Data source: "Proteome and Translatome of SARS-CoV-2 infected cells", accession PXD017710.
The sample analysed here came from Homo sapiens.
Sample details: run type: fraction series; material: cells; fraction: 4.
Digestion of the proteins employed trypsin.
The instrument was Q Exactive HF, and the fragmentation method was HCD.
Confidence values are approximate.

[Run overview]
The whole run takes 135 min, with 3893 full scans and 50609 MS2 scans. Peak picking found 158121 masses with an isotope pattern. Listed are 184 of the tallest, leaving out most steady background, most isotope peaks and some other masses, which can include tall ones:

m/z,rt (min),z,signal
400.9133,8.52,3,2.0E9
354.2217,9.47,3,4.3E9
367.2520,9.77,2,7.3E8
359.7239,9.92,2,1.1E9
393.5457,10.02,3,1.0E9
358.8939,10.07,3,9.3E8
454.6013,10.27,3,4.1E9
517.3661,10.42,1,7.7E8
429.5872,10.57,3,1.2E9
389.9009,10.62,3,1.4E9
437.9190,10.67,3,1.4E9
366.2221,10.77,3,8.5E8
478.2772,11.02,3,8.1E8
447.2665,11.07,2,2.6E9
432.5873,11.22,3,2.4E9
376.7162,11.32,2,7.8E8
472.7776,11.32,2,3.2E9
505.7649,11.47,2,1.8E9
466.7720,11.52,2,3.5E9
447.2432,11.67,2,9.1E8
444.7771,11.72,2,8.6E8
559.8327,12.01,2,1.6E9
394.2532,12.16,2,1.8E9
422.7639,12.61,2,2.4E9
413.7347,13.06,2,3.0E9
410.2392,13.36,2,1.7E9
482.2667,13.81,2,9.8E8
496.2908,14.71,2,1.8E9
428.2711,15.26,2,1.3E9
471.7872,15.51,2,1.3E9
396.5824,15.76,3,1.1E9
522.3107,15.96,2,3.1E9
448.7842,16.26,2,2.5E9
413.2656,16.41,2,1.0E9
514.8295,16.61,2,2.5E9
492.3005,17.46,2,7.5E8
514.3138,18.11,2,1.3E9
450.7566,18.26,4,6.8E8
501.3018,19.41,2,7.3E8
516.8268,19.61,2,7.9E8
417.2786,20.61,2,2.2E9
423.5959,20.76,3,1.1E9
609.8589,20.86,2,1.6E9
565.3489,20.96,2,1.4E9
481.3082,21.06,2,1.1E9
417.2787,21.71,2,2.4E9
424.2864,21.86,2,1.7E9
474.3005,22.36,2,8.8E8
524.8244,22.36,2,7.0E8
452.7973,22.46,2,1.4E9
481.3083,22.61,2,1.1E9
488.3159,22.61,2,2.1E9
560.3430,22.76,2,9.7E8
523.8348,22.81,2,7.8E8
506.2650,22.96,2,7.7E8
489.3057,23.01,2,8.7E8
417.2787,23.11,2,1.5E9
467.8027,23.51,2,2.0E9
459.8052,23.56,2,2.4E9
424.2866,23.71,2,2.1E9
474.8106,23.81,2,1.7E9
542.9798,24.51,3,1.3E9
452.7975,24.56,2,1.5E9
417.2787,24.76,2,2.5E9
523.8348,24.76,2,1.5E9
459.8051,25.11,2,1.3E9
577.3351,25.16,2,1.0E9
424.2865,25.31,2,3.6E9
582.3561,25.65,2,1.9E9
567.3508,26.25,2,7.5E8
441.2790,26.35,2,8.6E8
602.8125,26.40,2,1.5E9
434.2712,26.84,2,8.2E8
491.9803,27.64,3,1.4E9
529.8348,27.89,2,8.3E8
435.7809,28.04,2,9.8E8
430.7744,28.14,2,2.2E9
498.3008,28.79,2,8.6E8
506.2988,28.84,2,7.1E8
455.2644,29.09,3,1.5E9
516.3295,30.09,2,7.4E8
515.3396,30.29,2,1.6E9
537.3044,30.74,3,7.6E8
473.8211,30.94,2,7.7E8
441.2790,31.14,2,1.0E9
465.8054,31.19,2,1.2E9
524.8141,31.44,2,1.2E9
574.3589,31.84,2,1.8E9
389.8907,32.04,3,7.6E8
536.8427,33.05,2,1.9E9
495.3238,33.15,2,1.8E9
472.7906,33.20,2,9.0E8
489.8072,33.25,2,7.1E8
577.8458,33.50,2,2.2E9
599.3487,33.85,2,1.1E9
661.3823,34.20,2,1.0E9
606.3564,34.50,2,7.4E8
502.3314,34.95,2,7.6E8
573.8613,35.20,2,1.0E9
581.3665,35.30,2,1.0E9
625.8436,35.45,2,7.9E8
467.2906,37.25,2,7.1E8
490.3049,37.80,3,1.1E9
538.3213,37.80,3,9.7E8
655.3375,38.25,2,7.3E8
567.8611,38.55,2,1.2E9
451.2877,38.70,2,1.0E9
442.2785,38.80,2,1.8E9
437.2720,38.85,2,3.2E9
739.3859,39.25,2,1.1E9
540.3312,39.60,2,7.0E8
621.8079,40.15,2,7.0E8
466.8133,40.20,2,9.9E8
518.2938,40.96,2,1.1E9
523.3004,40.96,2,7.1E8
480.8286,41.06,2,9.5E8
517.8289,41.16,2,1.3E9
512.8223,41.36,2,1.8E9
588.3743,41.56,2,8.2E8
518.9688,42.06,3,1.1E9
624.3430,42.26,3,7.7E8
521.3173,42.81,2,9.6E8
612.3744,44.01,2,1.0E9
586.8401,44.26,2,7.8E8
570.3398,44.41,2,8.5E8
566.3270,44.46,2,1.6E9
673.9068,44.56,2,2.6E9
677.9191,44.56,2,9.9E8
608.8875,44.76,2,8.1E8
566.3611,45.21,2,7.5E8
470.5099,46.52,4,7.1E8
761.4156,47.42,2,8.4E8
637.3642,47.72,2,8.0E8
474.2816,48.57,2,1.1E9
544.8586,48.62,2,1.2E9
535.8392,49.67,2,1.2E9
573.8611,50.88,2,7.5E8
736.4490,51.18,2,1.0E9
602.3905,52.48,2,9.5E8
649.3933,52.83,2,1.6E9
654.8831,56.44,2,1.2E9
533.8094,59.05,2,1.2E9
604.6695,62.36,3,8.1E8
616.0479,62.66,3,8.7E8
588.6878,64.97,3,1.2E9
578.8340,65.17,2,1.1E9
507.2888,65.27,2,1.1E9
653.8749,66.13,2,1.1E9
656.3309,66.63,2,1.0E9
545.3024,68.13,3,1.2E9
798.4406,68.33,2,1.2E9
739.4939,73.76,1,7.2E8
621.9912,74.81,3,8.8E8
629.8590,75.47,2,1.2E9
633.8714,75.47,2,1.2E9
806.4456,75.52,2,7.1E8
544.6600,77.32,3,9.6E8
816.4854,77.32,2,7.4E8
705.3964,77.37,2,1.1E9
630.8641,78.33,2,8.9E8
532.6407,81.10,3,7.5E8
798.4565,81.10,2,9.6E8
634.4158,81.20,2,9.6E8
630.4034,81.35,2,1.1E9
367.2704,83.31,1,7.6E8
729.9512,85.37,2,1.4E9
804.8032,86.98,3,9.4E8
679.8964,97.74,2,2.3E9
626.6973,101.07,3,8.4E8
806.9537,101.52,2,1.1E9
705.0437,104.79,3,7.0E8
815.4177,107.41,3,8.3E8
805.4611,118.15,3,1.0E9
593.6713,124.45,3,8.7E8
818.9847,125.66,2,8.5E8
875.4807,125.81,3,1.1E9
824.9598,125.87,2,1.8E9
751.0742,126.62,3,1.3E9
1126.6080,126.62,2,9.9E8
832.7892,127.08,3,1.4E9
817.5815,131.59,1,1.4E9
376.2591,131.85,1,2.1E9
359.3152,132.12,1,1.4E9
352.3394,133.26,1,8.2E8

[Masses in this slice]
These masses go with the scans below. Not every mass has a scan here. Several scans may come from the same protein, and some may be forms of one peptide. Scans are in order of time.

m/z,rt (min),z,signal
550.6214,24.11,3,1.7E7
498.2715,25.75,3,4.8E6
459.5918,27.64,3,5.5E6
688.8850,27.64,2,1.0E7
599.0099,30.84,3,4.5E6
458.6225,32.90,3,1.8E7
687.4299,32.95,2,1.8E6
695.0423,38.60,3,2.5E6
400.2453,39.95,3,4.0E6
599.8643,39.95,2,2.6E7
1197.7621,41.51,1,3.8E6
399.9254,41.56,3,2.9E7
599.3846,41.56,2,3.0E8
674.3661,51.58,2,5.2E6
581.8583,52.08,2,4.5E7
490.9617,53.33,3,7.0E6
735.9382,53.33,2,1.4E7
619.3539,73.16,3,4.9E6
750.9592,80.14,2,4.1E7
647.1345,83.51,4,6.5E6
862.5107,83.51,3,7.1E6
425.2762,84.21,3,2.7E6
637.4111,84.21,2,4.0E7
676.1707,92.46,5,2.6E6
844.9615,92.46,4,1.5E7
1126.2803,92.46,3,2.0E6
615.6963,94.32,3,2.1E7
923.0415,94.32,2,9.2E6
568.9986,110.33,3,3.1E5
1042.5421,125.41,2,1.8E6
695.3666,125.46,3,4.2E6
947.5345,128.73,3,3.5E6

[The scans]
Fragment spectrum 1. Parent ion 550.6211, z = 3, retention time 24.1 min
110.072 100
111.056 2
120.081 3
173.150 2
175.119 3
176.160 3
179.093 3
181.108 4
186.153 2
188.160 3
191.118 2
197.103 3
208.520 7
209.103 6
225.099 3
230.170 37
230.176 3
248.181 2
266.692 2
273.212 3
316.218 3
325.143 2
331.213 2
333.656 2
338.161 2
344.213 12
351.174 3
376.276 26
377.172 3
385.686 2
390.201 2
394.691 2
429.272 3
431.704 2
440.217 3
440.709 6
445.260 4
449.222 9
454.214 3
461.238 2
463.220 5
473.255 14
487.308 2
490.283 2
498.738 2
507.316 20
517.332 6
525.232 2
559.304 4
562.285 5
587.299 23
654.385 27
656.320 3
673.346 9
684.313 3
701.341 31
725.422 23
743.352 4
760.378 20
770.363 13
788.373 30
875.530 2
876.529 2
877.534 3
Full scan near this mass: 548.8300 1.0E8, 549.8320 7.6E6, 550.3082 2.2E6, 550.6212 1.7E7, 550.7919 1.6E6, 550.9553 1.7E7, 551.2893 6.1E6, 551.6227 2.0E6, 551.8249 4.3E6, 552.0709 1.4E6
Match: [+229.1629]-NENNSHAFMK[+229.1629]
Confidence in the match: secure
Protein: Sister chromatid cohesion protein PDS5 homolog A (PDS5A, Q29RF7)
Peak labels:
376.276 → y1
507.316 → y2
654.385 → y3
725.422 → y4
344.213 → b1
473.255 → b2
587.299 → b3
701.341 → b4
788.373 → b5
463.220 → b6(2+)
498.738 → b7(2+)
684.313 → b4-17
770.363 → b5-18
454.214 → b6-18(2+)
316.218 → a1
445.260 → a2
559.304 → a3
673.346 → a4
760.378 → a5
181.108 → HA-28 internal
197.103 → SH-28 internal
209.103 → HA internal
225.099 → SH internal
110.072 → H immonium
120.081 → F immonium
230.170 → whole tag

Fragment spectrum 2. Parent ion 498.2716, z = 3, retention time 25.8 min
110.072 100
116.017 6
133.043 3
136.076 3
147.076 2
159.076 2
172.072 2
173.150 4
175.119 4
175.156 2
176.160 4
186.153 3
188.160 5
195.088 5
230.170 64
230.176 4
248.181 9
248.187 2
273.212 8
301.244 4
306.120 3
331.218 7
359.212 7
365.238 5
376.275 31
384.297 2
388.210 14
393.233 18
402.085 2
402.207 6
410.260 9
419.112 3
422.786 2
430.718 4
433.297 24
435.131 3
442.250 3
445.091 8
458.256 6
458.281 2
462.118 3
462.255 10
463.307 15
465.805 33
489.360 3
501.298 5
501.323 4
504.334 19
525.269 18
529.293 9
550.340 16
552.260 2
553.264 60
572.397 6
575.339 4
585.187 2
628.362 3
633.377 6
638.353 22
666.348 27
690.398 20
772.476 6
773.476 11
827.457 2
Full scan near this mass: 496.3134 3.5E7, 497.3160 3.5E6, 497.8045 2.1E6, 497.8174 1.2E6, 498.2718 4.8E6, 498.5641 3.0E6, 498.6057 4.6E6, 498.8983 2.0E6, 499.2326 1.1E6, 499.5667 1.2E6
Match: [+229.1629]-YC[+57.0215]LHGEAGK[+229.1629]
Confidence in the match: secure
Protein: Sister chromatid cohesion protein PDS5 homolog A (PDS5A, Q29RF7)
Peak labels:
376.275 → y1
433.297 → y2
504.334 → y3
633.377 → y4
690.398 → y5
827.457 → y6
393.233 → b1
553.264 → b2
666.348 → b3
402.207 → b4(2+)
430.718 → b5(2+)
365.238 → a1
525.269 → a2
638.353 → a3
195.088 → HG internal
110.072 → H immonium
133.043 → C(cam) immonium
136.076 → Y immonium
230.170 → whole tag

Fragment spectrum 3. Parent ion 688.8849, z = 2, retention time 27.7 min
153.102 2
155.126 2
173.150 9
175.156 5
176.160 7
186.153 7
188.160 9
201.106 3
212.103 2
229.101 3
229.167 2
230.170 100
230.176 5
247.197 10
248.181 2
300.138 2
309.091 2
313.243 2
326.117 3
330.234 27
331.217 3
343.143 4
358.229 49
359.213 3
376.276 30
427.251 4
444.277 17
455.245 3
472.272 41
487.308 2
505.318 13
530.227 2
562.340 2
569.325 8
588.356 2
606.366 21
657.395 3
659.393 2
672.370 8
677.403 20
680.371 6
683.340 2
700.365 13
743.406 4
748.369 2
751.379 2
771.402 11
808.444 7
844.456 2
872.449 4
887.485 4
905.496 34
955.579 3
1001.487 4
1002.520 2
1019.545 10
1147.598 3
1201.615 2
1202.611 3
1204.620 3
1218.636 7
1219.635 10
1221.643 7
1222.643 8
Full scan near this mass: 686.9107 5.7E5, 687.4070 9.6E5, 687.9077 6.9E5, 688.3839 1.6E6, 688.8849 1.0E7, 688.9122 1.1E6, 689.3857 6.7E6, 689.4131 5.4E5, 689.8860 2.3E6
Match: [+229.1629]-QNPMATEK[+229.1629]
Confidence in the match: secure
Protein: Sister chromatid cohesion protein PDS5 homolog A (PDS5A, Q29RF7)
Peak labels:
376.276 → y1
505.318 → y2
606.366 → y3
677.403 → y4
808.444 → y5
905.496 → y6
1019.545 → y7
358.229 → b1
472.272 → b2
569.325 → b3
700.365 → b4
771.402 → b5
872.449 → b6
1001.487 → b7
487.308 → y2-18
588.356 → y3-18
659.393 → y4-18
887.485 → y6-18
1002.520 → y7-17
455.245 → b2-17
683.340 → b4-17
330.234 → a1
444.277 → a2
672.370 → a4
743.406 → a5
844.456 → a6
680.371 → prec-17(2+)
201.106 → PM-28 internal
212.103 → NP internal
229.101 → PM internal
300.138 → PMA internal
343.143 → NPM internal
530.227 → PMATE internal
230.170 → whole tag

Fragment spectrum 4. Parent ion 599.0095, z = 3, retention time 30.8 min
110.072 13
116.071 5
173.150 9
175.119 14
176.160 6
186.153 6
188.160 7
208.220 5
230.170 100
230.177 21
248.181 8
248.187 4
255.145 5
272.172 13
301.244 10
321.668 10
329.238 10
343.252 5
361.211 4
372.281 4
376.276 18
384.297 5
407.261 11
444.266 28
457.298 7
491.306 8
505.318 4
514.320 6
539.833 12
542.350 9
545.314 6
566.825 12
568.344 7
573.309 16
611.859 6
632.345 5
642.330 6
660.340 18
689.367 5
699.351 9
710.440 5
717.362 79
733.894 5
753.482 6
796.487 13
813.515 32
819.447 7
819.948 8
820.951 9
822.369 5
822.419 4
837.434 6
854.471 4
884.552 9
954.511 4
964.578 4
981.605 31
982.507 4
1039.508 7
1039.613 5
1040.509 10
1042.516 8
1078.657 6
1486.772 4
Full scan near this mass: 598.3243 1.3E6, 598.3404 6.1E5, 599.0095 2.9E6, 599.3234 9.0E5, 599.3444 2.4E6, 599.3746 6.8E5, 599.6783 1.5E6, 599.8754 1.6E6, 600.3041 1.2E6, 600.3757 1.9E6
Match: [+229.1629]-VDESGPPAPSK[+229.1629]PR
Confidence in the match: secure
Protein: Sister chromatid cohesion protein PDS5 homolog A (PDS5A, Q29RF7)
Peak labels:
175.119 → y1
272.172 → y2
813.515 → y5
407.261 → y5(2+)
884.552 → y6
981.605 → y7
491.306 → y7(2+)
1078.657 → y8
539.833 → y8(2+)
568.344 → y9(2+)
611.859 → y10(2+)
733.894 → y12(2+)
329.238 → b1
444.266 → b2
573.309 → b3
660.340 → b4
717.362 → b5
982.507 → b8
255.145 → y2-17
796.487 → y5-17
964.578 → y7-17
642.330 → b4-18
699.351 → b5-18
301.244 → a1
545.314 → a3
632.345 → a4
689.367 → a5
954.511 → a8
542.350 → PSK[+229.1629] internal
710.440 → PAPSK[+229.1629] internal
230.170 → whole tag

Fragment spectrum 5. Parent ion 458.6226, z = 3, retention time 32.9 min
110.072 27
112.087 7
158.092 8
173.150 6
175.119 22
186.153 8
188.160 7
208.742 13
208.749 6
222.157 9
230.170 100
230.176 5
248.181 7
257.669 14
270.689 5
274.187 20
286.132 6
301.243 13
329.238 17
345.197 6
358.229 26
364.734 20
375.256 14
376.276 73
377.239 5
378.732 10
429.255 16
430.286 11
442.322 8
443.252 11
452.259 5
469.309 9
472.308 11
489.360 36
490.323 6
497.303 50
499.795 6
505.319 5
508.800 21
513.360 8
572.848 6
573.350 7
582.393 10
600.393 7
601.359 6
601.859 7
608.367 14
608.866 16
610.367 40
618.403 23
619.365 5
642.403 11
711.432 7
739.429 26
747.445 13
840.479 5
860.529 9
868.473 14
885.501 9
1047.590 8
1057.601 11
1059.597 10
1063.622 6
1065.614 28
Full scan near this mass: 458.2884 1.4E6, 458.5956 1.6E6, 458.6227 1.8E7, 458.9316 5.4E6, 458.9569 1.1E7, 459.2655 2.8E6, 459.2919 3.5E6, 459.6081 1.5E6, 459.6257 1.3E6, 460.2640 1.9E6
Match: [+229.1629]-QRLEELK[+229.1629]
Confidence in the match: secure
Protein: Guanine nucleotide-binding protein-like 3 (GNL3, Q9BVP2) (or a close relative)
Peak labels:
376.276 → y1
489.360 → y2
618.403 → y3
747.445 → y4
860.529 → y5
358.229 → b1
257.669 → b2(2+)
378.732 → b4(2+)
885.501 → b5
443.252 → b5(2+)
499.795 → b6(2+)
600.393 → y3-18
497.303 → b2-17
739.429 → b4-17
868.473 → b5-17
112.087 → R-17 immonium
230.170 → whole tag

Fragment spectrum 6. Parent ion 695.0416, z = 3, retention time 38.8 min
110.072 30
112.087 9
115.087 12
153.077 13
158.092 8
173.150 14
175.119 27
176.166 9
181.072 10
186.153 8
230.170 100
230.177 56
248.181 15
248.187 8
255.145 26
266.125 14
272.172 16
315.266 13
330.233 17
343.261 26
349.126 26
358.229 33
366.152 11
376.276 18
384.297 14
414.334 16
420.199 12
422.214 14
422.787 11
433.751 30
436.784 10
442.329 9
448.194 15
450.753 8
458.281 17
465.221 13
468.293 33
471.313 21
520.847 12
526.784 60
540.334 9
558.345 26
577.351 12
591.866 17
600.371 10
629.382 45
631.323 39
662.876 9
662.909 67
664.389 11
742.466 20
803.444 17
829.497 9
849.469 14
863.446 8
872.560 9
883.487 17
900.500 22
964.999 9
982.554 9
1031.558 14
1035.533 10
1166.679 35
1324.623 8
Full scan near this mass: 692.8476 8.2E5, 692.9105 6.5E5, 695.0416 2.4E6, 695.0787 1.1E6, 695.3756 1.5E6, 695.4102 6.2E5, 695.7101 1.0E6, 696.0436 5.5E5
Match: [+229.1629]-QLSALSSDGEGQGRPVPR
Confidence in the match: secure
Protein: ATP-binding cassette sub-family C member 3 (ABCC3, O15438)
Peak labels:
175.119 → y1
272.172 → y2
468.293 → y4
433.751 → y8(2+)
526.784 → y10(2+)
863.446 → y17(2+)
358.229 → b1
471.313 → b2
558.345 → b3
629.382 → b4
742.466 → b5
829.497 → b6
1031.558 → b8
158.092 → y1-17
255.145 → y2-17
664.389 → y6-17
849.469 → y8-17
1035.533 → y10-17
1324.623 → y13-17
540.334 → b3-18
330.233 → a1
112.087 → R-17 immonium
230.170 → whole tag

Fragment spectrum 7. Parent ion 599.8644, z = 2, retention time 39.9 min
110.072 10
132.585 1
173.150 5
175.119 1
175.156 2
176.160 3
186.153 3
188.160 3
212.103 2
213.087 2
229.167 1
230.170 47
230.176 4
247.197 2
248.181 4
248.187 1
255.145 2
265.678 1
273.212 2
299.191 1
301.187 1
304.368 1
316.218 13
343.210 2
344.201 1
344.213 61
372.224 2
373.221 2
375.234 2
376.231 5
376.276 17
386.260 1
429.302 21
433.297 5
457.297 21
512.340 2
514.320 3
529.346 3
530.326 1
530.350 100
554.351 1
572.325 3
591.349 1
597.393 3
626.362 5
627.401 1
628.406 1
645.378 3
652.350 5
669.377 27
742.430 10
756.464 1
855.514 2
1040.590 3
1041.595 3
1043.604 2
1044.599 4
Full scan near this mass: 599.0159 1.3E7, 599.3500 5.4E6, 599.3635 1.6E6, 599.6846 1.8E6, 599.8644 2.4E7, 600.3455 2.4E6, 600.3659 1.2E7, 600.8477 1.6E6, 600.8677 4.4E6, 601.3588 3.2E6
Match: [+229.1629]-NLPDPGK[+229.1629]
Confidence in the match: secure
Protein: Sister chromatid cohesion protein PDS5 homolog A (PDS5A, Q29RF7) (or a close relative)
Peak labels:
376.276 → y1
433.297 → y2
530.350 → y3
645.378 → y4
742.430 → y5
855.514 → y6
344.213 → b1
457.297 → b2
554.351 → b3
669.377 → b4
512.340 → y3-18
652.350 → b4-17
316.218 → a1
429.302 → a2
591.349 → prec-17(2+)
213.087 → PD internal
230.170 → whole tag

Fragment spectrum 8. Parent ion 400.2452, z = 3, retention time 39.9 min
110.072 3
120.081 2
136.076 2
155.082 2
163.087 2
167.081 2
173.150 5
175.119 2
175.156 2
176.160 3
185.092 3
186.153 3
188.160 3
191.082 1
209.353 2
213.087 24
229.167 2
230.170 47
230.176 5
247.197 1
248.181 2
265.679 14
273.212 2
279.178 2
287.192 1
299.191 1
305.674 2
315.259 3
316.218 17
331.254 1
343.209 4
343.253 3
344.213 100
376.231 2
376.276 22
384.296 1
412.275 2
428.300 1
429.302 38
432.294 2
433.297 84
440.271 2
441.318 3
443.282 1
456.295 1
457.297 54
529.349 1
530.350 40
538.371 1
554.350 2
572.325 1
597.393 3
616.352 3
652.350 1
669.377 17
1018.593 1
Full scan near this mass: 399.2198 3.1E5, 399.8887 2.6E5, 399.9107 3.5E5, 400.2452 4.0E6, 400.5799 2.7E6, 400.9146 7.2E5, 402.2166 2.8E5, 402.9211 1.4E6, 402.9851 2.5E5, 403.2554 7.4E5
The same neutral mass as scan 7, in a different charge state and at about the same time. Shared peaks include that scan's b1, b2, b3, b4, y1, y2 and y3.
Match: [+229.1629]-NLPDPGK[+229.1629]
Confidence in the match: secure
Protein: Sister chromatid cohesion protein PDS5 homolog A (PDS5A, Q29RF7) (or a close relative)
Peak labels:
376.276 → y1
433.297 → y2
530.350 → y3
265.679 → y3(2+)
344.213 → b1
457.297 → b2
554.350 → b3
669.377 → b4
440.271 → b2-17
652.350 → b4-17
316.218 → a1
429.302 → a2
155.082 → PG internal
185.092 → PD-28 internal
213.087 → PD internal
230.170 → whole tag

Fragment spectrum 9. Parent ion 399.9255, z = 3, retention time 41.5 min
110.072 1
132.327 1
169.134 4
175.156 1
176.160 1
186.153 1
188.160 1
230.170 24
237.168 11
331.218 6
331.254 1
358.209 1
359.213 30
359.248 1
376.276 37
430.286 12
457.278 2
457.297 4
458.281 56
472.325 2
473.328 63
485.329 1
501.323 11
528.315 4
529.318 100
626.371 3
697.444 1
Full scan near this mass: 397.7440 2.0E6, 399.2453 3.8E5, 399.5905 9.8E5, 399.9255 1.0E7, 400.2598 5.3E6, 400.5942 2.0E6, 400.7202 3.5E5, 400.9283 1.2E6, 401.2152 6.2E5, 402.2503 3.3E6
Match: [+229.1629]-EVAPVPK[+229.1629]
Confidence in the match: secure
Protein: Nicotinate-nucleotide pyrophosphorylase [carboxylating] (QPRT, Q15274)
Peak labels:
376.276 → y1
473.328 → y2
237.168 → y2(2+)
359.213 → b1
458.281 → b2
529.318 → b3
626.371 → b4
359.248 → y1-17
331.218 → a1
430.286 → a2
501.323 → a3
230.170 → whole tag

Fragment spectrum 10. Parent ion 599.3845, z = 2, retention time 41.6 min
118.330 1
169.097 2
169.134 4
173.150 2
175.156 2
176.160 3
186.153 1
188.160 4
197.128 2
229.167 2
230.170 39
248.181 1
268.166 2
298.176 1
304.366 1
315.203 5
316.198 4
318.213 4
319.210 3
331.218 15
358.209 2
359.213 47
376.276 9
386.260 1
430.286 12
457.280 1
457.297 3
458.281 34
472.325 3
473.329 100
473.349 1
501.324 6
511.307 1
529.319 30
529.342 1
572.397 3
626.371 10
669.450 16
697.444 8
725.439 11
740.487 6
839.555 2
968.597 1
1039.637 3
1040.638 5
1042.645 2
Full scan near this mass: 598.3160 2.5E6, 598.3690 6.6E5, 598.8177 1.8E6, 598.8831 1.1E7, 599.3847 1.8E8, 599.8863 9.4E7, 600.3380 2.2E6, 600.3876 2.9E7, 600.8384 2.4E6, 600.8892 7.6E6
Same neutral mass as scan 9, at another charge and at about the same time. The peaks in common include scan 9's b1, b2, b3, b4, y1 and y2.
Match: [+229.1629]-EVAPVPK[+229.1629]
Confidence in the match: secure
Protein: Nicotinate-nucleotide pyrophosphorylase [carboxylating] (QPRT, Q15274)
Peak labels:
376.276 → y1
473.329 → y2
572.397 → y3
669.450 → y4
740.487 → y5
839.555 → y6
359.213 → b1
458.281 → b2
529.319 → b3
626.371 → b4
725.439 → b5
511.307 → b3-18
331.218 → a1
430.286 → a2
501.324 → a3
697.444 → a5
169.097 → AP internal
169.134 → PV-28 internal
197.128 → PV internal
268.166 → VAP internal
230.170 → whole tag

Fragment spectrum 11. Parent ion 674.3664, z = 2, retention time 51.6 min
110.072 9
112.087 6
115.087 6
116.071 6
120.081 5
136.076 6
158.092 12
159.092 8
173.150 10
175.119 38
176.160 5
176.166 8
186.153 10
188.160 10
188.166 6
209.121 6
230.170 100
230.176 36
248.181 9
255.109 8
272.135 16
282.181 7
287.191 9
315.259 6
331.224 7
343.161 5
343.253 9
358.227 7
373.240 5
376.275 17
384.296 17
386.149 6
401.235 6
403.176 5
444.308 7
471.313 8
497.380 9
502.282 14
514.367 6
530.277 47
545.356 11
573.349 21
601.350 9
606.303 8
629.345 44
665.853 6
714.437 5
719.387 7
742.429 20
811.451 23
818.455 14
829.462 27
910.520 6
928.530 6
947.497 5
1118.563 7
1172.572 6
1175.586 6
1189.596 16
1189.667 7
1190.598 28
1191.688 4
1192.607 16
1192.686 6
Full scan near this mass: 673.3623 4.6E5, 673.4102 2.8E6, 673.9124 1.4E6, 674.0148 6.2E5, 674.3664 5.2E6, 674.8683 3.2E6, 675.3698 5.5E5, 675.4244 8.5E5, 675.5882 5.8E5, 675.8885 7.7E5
Match: [+229.1629]-GNEVISVMNR
Confidence in the match: secure
Protein: Alkaline phosphatase, placental type (ALPP, P05187) (or a close relative)
Peak labels:
175.119 → y1
606.303 → y5
719.387 → y6
818.455 → y7
947.497 → y8
287.191 → b1
401.235 → b2
530.277 → b3
629.345 → b4
742.429 → b5
829.462 → b6
928.530 → b7
158.092 → y1-17
272.135 → y2-17
403.176 → y3-17
811.451 → b6-18
910.520 → b7-18
373.240 → a2
502.282 → a3
601.350 → a4
714.437 → a5
665.853 → prec-17(2+)
343.161 → NEV internal
112.087 → R-17 immonium
230.170 → whole tag

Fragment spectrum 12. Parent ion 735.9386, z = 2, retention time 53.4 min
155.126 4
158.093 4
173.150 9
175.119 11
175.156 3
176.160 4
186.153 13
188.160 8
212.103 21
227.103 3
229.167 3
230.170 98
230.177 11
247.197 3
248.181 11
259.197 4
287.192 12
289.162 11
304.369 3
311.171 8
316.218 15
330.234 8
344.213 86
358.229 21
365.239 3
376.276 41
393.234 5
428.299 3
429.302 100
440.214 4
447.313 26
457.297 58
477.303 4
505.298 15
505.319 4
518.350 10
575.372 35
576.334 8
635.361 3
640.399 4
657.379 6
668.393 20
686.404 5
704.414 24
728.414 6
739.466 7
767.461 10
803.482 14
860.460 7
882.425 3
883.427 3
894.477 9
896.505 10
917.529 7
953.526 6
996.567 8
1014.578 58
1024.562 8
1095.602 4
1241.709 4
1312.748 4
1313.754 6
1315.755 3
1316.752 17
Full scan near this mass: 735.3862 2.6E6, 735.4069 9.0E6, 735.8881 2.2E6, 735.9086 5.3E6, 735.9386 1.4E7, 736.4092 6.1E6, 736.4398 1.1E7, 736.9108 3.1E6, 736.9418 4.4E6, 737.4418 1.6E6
Match: [+229.1629]-GGIPNVEGAAK[+229.1629]
Confidence in the match: secure
Protein: Guanine nucleotide-binding protein-like 3 (GNL3, Q9BVP2)
Peak labels:
376.276 → y1
447.313 → y2
518.350 → y3
575.372 → y4
704.414 → y5
803.482 → y6
917.529 → y7
1014.578 → y8
287.192 → b1
344.213 → b2
457.297 → b3
668.393 → b5
767.461 → b6
896.505 → b7
953.526 → b8
1024.562 → b9
1095.602 → b10
686.404 → y5-18
996.567 → y8-18
259.197 → a1
316.218 → a2
429.302 → a3
640.399 → a5
739.466 → a6
212.103 → PN internal
311.171 → PNV internal
440.214 → PNVE internal
230.170 → whole tag

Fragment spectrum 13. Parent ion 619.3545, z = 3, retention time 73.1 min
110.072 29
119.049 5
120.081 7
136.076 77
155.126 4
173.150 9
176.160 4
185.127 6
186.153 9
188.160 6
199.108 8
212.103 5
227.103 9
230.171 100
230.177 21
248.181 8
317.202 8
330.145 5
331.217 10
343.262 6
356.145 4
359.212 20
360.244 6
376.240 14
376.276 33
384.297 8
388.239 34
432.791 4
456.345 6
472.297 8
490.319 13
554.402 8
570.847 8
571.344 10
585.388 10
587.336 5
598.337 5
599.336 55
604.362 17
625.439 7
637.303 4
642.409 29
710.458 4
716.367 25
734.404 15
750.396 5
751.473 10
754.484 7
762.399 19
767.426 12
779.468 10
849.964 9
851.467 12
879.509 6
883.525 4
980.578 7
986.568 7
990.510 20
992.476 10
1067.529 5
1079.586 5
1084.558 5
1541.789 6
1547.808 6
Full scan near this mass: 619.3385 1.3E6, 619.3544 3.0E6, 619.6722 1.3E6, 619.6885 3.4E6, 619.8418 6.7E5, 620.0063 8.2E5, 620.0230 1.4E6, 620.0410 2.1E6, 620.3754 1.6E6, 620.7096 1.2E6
Match: [+229.1629]-ELEDFEMK[+229.1629]K[+229.1629]
Confidence in the match: probable
Protein: ATP-binding cassette sub-family F member 2 (ABCF2, Q9UG63)
Peak labels:
376.276 → y1
432.791 → y3(2+)
570.847 → y5(2+)
359.212 → b1
472.297 → b2
716.367 → b4
992.476 → b6
331.217 → a1
120.081 → F immonium
230.171 → whole tag
571.344 → y5(2+) iso1

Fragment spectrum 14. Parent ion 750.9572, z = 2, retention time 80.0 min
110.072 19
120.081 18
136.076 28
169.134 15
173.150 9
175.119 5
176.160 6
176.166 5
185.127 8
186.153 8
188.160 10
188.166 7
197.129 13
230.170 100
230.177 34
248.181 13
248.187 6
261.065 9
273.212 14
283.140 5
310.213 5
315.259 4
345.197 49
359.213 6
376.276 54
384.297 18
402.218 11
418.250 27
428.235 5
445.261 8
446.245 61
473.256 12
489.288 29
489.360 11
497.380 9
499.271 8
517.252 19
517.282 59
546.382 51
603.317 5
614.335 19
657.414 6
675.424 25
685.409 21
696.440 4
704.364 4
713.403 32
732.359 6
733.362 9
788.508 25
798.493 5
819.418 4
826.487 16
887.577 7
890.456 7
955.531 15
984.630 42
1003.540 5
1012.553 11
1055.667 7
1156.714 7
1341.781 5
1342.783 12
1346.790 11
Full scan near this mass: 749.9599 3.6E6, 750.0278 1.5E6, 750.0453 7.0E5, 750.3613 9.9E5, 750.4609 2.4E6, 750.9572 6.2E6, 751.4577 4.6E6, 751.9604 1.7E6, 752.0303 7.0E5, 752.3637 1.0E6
Match: [+229.1629]-DTAPVLEGLK[+229.1629]
Confidence in the match: secure
Protein: Mitochondrial proton/calcium exchanger protein (LETM1, O95202)
Peak labels:
376.276 → y1
489.360 → y2
546.382 → y3
675.424 → y4
788.508 → y5
887.577 → y6
984.630 → y7
1055.667 → y8
1156.714 → y9
345.197 → b1
446.245 → b2
517.282 → b3
614.335 → b4
713.403 → b5
826.487 → b6
955.531 → b7
1012.553 → b8
657.414 → y4-18
428.235 → b2-18
499.271 → b3-18
418.250 → a2
489.288 → a3
685.409 → a5
798.493 → a6
169.134 → PV-28 internal
197.129 → PV internal
310.213 → PVL internal
230.170 → whole tag

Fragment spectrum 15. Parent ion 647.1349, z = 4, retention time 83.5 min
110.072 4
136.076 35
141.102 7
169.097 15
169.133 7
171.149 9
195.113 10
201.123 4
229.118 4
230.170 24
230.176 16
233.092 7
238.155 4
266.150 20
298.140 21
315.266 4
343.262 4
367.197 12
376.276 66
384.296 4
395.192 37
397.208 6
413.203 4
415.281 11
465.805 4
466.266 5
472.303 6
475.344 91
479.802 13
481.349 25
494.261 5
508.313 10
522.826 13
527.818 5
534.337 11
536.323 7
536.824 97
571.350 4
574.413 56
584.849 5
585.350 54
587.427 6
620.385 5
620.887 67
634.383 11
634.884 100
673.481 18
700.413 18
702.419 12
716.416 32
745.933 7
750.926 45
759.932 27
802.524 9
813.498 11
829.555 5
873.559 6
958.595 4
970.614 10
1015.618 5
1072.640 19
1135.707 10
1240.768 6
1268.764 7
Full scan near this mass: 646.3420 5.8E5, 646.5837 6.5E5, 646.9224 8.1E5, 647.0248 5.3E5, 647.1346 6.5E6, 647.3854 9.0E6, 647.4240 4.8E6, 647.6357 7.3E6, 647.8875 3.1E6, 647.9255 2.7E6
Match: [+229.1629]-K[+229.1629]LEEGGPVYSPPAEVVVK[+229.1629]
Confidence in the match: secure
Protein: Mitochondrial proton/calcium exchanger protein (LETM1, O95202)
Peak labels:
376.276 → y1
475.344 → y2
574.413 → y3
673.481 → y4
802.524 → y5
873.559 → y6
970.614 → y7
534.337 → y8(2+)
587.427 → b1
829.555 → b3
415.281 → b3(2+)
958.595 → b4
479.802 → b4(2+)
1015.618 → b5
508.313 → b5(2+)
1072.640 → b6
536.824 → b6(2+)
585.350 → b7(2+)
1268.764 → b8
634.884 → b8(2+)
716.416 → b9(2+)
759.932 → b10(2+)
527.818 → b6-18(2+)
750.926 → b10-18(2+)
1240.768 → a8
141.102 → PA-28 internal
169.097 → PA internal
195.113 → PP internal
201.123 → EV-28 internal
229.118 → EV internal
266.150 → PPA internal
298.140 → PAE internal
395.192 → PPAE internal
397.208 → PAEV internal
494.261 → PPAEV internal
136.076 → Y immonium
230.170 → whole tag

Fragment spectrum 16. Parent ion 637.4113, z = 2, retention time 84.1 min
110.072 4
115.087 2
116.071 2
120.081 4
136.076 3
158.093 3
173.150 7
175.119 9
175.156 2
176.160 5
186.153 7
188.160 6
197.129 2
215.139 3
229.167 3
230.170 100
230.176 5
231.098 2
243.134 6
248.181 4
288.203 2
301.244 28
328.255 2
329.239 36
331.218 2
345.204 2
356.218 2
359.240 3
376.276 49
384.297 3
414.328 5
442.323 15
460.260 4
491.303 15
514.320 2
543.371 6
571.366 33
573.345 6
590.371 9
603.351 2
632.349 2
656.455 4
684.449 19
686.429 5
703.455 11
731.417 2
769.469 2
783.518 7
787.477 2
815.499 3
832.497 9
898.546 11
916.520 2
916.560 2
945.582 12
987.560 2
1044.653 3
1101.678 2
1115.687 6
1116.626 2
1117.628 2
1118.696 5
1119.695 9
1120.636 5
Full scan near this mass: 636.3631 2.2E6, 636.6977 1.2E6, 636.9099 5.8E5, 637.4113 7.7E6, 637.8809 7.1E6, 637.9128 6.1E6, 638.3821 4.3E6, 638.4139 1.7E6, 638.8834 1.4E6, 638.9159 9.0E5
Match: [+229.1629]-VIELVDK[+229.1629]
Confidence in the match: secure
Protein: Mitochondrial proton/calcium exchanger protein (LETM1, O95202)
Peak labels:
376.276 → y1
491.303 → y2
590.371 → y3
703.455 → y4
832.497 → y5
945.582 → y6
329.239 → b1
442.323 → b2
571.366 → b3
684.449 → b4
783.518 → b5
898.546 → b6
573.345 → y3-17
686.429 → y4-17
301.244 → a1
414.328 → a2
543.371 → a3
656.455 → a4
215.139 → IE-28 internal
243.134 → IE internal
356.218 → IEL internal
230.170 → whole tag

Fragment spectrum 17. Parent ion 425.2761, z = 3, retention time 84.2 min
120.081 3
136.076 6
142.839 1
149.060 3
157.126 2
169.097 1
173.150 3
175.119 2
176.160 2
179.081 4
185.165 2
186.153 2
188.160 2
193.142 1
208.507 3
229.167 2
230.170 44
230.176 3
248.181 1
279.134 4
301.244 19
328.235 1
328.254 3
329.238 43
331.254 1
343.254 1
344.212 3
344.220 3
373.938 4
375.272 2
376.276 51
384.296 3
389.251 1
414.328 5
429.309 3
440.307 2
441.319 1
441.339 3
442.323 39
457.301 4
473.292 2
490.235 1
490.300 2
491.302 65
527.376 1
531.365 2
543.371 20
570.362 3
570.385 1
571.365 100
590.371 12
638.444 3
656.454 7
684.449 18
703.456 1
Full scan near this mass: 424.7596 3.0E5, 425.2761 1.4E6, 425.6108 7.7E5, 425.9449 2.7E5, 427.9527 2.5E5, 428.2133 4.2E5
Same neutral mass as scan 16, in a different charge state and at about the same time. Shared peaks include scan 16's b1, b2, b3, b4, y1, y2, y3 and y4.
Match: [+229.1629]-VIELVDK[+229.1629]
Confidence in the match: secure
Protein: Mitochondrial proton/calcium exchanger protein (LETM1, O95202)
Peak labels:
376.276 → y1
491.302 → y2
590.371 → y3
703.456 → y4
473.292 → y6(2+)
329.238 → b1
442.323 → b2
571.365 → b3
684.449 → b4
301.244 → a1
414.328 → a2
543.371 → a3
656.454 → a4
230.170 → whole tag

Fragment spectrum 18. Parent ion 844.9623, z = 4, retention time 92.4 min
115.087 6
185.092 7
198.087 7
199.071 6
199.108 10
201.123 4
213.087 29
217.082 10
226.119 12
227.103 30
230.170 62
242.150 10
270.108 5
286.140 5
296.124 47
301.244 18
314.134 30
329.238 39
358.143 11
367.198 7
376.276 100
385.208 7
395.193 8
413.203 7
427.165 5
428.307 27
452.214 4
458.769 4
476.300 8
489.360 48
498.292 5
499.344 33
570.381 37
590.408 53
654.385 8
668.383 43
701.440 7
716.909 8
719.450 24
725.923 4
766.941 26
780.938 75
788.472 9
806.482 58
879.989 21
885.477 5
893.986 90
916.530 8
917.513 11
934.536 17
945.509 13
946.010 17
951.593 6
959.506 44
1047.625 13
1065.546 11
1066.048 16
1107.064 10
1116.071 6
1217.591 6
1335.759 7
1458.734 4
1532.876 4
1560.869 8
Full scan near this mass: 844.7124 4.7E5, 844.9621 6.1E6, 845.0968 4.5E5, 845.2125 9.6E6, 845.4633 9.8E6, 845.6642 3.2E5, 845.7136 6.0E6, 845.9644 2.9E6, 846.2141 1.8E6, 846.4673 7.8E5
Match: [+229.1629]-VVAAPQRPGTEPQPEMPDTVLQSETLK[+229.1629]
Confidence in the match: secure
Protein: Mitochondrial proton/calcium exchanger protein (LETM1, O95202)
Peak labels:
376.276 → y1
489.360 → y2
590.408 → y3
719.450 → y4
806.482 → y5
934.536 → y6
1047.625 → y7
329.238 → b1
428.307 → b2
499.344 → b3
570.381 → b4
951.593 → b7
476.300 → b7(2+)
1335.759 → b11
668.383 → b11(2+)
716.909 → b12(2+)
1560.869 → b13
780.938 → b13(2+)
893.986 → b15(2+)
959.506 → b16(2+)
1065.546 → b18(2+)
1116.071 → b19(2+)
701.440 → y4-18
788.472 → y5-18
916.530 → y6-18
917.513 → y6-17
458.769 → y6-18(2+)
885.477 → b15-17(2+)
1107.064 → b19-18(2+)
301.244 → a1
1532.876 → a13
185.092 → PD-28 internal
199.071 → DT-18 internal
199.108 → EP-28 internal
201.123 → TV internal
213.087 → PD internal
217.082 → DT internal
226.119 → PQ internal
227.103 → EP internal
242.150 → LQ internal
296.124 → PDT-18 internal
314.134 → PDT internal
358.143 → PEM internal
413.203 → PDTV internal
452.214 → EPQP internal
230.170 → whole tag
1066.048 → b18(2+) iso1

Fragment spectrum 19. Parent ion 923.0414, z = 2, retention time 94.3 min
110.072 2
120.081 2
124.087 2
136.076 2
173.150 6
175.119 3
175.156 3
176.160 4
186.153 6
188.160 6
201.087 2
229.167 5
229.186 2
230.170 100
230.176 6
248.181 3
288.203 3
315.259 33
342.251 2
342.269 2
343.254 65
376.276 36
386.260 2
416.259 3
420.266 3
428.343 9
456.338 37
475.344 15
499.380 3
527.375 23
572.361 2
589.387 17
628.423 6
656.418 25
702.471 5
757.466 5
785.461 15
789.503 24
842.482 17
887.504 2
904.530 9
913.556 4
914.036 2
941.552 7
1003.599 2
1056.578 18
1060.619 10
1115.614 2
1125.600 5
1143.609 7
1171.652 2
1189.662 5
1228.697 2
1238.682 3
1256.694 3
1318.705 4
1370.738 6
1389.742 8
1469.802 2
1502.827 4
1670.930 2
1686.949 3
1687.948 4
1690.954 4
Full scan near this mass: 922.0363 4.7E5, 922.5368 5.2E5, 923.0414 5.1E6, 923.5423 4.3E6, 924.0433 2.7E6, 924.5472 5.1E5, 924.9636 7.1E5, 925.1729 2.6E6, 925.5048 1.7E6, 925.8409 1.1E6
Match: [+229.1629]-LIAEEGVDSLNVK[+229.1629]
Confidence in the match: secure
Protein: Mitochondrial proton/calcium exchanger protein (LETM1, O95202)
Peak labels:
376.276 → y1
475.344 → y2
589.387 → y3
702.471 → y4
789.503 → y5
904.530 → y6
1003.599 → y7
1060.619 → y8
1189.662 → y9
1318.705 → y10
1389.742 → y11
1502.827 → y12
343.254 → b1
456.338 → b2
527.375 → b3
656.418 → b4
785.461 → b5
842.482 → b6
941.552 → b7
1056.578 → b8
1143.609 → b9
1256.694 → b10
1370.738 → b11
1469.802 → b12
572.361 → y3-17
887.504 → y6-17
1171.652 → y9-18
1125.600 → b9-18
1238.682 → b10-18
315.259 → a1
428.343 → a2
499.380 → a3
628.423 → a4
757.466 → a5
913.556 → a7
1115.614 → a9
1228.697 → a10
914.036 → prec-18(2+)
201.087 → AE internal
230.170 → whole tag

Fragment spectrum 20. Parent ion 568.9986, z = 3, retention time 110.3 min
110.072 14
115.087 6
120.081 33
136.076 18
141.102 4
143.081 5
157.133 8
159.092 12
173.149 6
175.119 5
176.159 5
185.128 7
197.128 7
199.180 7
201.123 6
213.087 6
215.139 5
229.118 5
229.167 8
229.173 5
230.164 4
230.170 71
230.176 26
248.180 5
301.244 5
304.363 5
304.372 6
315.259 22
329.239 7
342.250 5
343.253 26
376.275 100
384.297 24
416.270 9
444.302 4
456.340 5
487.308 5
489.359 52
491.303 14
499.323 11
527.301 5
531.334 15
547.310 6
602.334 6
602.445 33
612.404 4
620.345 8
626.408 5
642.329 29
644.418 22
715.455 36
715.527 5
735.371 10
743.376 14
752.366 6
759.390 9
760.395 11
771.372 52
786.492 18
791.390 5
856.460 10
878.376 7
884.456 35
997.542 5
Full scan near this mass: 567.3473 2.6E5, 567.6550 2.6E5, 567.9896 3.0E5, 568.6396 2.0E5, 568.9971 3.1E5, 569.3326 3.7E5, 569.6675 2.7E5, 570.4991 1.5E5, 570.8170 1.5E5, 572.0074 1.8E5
Match: [+229.1629]-LTSLAAALDEN[+0.9840]K[+229.1629]
Confidence in the match: secure
Protein: Mitochondrial proton/calcium exchanger protein (LETM1, O95202)
Peak labels:
376.275 → y1
491.303 → y2
620.345 → y3
735.371 → y4
343.253 → b1
444.302 → b2
531.334 → b3
644.418 → b4
715.455 → b5
786.492 → b6
602.334 → y3-18
626.408 → b4-18
315.259 → a1
230.170 → whole tag

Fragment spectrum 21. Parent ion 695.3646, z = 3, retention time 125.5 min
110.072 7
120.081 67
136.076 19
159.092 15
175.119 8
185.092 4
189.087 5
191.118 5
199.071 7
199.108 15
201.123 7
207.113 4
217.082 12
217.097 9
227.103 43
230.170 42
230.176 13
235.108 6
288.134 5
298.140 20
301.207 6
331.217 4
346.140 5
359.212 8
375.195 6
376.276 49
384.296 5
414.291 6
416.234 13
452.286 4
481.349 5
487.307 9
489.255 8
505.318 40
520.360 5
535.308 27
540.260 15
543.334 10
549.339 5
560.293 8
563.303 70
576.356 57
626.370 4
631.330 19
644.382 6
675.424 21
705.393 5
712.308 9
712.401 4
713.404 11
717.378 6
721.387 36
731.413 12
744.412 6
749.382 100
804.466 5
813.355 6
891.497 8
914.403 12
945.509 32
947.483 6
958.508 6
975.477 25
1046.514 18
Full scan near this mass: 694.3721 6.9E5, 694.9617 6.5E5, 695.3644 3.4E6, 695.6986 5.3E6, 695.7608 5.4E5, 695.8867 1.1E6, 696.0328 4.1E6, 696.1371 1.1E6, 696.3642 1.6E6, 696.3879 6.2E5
Match: [+229.1629]-EGFWPEAFSEVAEK[+229.1629]
Confidence in the match: secure
Protein: Probable RNA-binding protein EIF1AD (EIF1AD, Q8N9N8)
Peak labels:
376.276 → y1
505.318 → y2
576.356 → y3
675.424 → y4
804.466 → y5
891.497 → y6
359.212 → b1
416.234 → b2
563.303 → b3
749.382 → b4
975.477 → b6
1046.514 → b7
487.307 → y2-18
331.217 → a1
535.308 → a3
721.387 → a4
947.483 → a6
189.087 → SE-28 internal
199.071 → SE-18 internal
199.108 → PE-28 internal
207.113 → FS-28 internal
217.082 → SE internal
217.097 → FS-18 internal
227.103 → PE internal
235.108 → FS internal
298.140 → PEA internal
120.081 → F immonium
159.092 → W immonium
230.170 → whole tag

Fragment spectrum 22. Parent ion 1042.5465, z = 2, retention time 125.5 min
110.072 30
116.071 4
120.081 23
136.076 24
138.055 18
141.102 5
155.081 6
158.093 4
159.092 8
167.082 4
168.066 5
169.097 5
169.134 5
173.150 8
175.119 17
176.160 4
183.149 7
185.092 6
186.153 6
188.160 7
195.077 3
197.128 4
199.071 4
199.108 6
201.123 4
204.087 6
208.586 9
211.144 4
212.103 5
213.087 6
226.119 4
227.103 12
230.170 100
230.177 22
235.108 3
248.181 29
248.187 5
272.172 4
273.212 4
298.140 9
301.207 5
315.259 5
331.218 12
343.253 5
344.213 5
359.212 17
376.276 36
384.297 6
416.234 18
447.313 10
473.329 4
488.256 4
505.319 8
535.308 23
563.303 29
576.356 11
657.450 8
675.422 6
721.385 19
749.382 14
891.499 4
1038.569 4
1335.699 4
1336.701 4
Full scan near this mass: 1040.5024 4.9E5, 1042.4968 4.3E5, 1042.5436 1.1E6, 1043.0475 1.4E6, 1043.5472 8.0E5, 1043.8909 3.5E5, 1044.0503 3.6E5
The same neutral mass as scan 21, in a different charge state and at about the same time. The peaks in common include scan 21's b2, b3, b4, y1, y2, y3, y4 and y6.
Match: [+229.1629]-EGFWPEAFSEVAEK[+229.1629]
Confidence in the match: secure
Protein: Probable RNA-binding protein EIF1AD (EIF1AD, Q8N9N8)
Peak labels:
376.276 → y1
505.319 → y2
576.356 → y3
675.422 → y4
891.499 → y6
1038.569 → y7
1335.699 → y10
359.212 → b1
416.234 → b2
563.303 → b3
749.382 → b4
331.218 → a1
535.308 → a3
721.385 → a4
298.140 → PEA internal
120.081 → F immonium
159.092 → W immonium
230.170 → whole tag
1336.701 → y10 iso1

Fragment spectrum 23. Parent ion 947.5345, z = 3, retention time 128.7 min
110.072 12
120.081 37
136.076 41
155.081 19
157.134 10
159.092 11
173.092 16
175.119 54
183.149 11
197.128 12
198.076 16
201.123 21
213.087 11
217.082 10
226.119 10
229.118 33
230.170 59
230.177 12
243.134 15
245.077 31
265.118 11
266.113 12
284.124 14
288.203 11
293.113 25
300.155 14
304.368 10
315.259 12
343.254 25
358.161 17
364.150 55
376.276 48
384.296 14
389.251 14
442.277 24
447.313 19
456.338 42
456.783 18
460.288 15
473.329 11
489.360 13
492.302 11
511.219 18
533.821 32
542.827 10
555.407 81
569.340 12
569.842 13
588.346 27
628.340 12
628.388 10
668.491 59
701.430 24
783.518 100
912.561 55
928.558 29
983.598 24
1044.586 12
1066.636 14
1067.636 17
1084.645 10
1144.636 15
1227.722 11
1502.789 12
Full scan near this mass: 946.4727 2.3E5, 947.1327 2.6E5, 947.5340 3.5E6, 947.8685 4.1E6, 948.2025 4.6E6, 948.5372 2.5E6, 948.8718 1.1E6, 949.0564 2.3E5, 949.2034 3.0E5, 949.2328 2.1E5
Match: [+229.1629]-ILVLDEATAAIDLETDNLIQATIR
Confidence in the match: secure
Protein: ATP-binding cassette sub-family C member 3 (ABCC3, O15438)
Peak labels:
175.119 → y1
288.203 → y2
389.251 → y3
460.288 → y4
588.346 → y5
701.430 → y6
928.558 → y8
1144.636 → y10
343.254 → b1
456.338 → b2
555.407 → b3
668.491 → b4
783.518 → b5
912.561 → b6
983.598 → b7
1084.645 → b8
442.277 → y4-18
628.340 → y11-18(2+)
1066.636 → b8-18
315.259 → a1
155.081 → AT-18 internal
173.092 → AT internal
201.123 → LD-28 internal
217.082 → TD internal
229.118 → LD internal
243.134 → LE internal
245.077 → DE internal
300.155 → AID internal
358.161 → LDE internal
230.170 → whole tag
1067.636 → b8-18 iso1

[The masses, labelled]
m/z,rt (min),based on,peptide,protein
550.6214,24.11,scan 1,[+229.1629]-NENNSHAFMK[+229.1629],PDS5A
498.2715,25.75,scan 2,[+229.1629]-YC[+57.0215]LHGEAGK[+229.1629],PDS5A
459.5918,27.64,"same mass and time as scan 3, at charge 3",[+229.1629]-QNPMATEK[+229.1629],PDS5A
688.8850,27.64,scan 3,[+229.1629]-QNPMATEK[+229.1629],PDS5A
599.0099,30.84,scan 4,[+229.1629]-VDESGPPAPSK[+229.1629]PR,PDS5A
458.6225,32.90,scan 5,[+229.1629]-QRLEELK[+229.1629],GNL3 (or a close relative)
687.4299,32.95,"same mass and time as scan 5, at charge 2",[+229.1629]-QRLEELK[+229.1629],GNL3 (or a close relative)
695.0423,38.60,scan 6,[+229.1629]-QLSALSSDGEGQGRPVPR,ABCC3
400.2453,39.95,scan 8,[+229.1629]-NLPDPGK[+229.1629],PDS5A (or a close relative)
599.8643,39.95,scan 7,[+229.1629]-NLPDPGK[+229.1629],PDS5A (or a close relative)
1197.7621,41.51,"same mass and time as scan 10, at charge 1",[+229.1629]-EVAPVPK[+229.1629],QPRT
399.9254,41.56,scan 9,[+229.1629]-EVAPVPK[+229.1629],QPRT
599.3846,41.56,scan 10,[+229.1629]-EVAPVPK[+229.1629],QPRT
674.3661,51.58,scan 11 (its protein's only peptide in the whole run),[+229.1629]-GNEVISVMNR,ALPP (or a close relative) (rests on one peptide)
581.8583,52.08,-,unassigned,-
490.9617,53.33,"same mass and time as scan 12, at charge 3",[+229.1629]-GGIPNVEGAAK[+229.1629],GNL3
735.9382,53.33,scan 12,[+229.1629]-GGIPNVEGAAK[+229.1629],GNL3
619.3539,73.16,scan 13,[+229.1629]-ELEDFEMK[+229.1629]K[+229.1629],ABCF2
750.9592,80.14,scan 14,[+229.1629]-DTAPVLEGLK[+229.1629],LETM1
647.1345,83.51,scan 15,[+229.1629]-K[+229.1629]LEEGGPVYSPPAEVVVK[+229.1629],LETM1
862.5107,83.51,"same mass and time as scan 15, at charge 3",[+229.1629]-K[+229.1629]LEEGGPVYSPPAEVVVK[+229.1629],LETM1
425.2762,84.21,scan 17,[+229.1629]-VIELVDK[+229.1629],LETM1
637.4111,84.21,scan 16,[+229.1629]-VIELVDK[+229.1629],LETM1
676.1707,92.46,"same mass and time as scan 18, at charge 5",[+229.1629]-VVAAPQRPGTEPQPEMPDTVLQSETLK[+229.1629],LETM1
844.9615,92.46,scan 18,[+229.1629]-VVAAPQRPGTEPQPEMPDTVLQSETLK[+229.1629],LETM1
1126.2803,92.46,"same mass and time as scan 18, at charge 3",[+229.1629]-VVAAPQRPGTEPQPEMPDTVLQSETLK[+229.1629],LETM1
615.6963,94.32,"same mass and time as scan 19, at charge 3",[+229.1629]-LIAEEGVDSLNVK[+229.1629],LETM1
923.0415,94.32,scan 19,[+229.1629]-LIAEEGVDSLNVK[+229.1629],LETM1
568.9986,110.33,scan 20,[+229.1629]-LTSLAAALDEN[+0.9840]K[+229.1629],LETM1
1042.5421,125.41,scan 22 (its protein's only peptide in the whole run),[+229.1629]-EGFWPEAFSEVAEK[+229.1629],EIF1AD (rests on one peptide)
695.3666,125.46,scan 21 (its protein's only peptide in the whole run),[+229.1629]-EGFWPEAFSEVAEK[+229.1629],EIF1AD (rests on one peptide)
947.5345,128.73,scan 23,[+229.1629]-ILVLDEATAAIDLETDNLIQATIR,ABCC3

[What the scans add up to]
- Scans 1, 2, 3, 4, 7 and 8: 5 peptides of Sister chromatid cohesion protein PDS5 homolog A (PDS5A, Q29RF7). These scans cover residues 429-437, 545-551, 985-992, 1042-1051 and 1257-1269 of its 1337 residues. 1 of the peptides could also come from a close relative.
- Scans 5 and 12: 2 peptides of Guanine nucleotide-binding protein-like 3 (GNL3, Q9BVP2). These scans cover residues 69-75 and 378-388 of its 549 residues. 1 of the peptides could also come from a close relative.
- Scans 6 and 23: 2 peptides of ATP-binding cassette sub-family C member 3 (ABCC3, O15438). These scans cover residues 906-923 and 1446-1469 of its 1527 residues.
- Scans 14, 15, 16, 17, 18, 19 and 20: 6 peptides of Mitochondrial proton/calcium exchanger protein (LETM1, O95202). These scans cover residues 133-150, 361-373, 500-536, 668-679 and 691-697 of its 739 residues.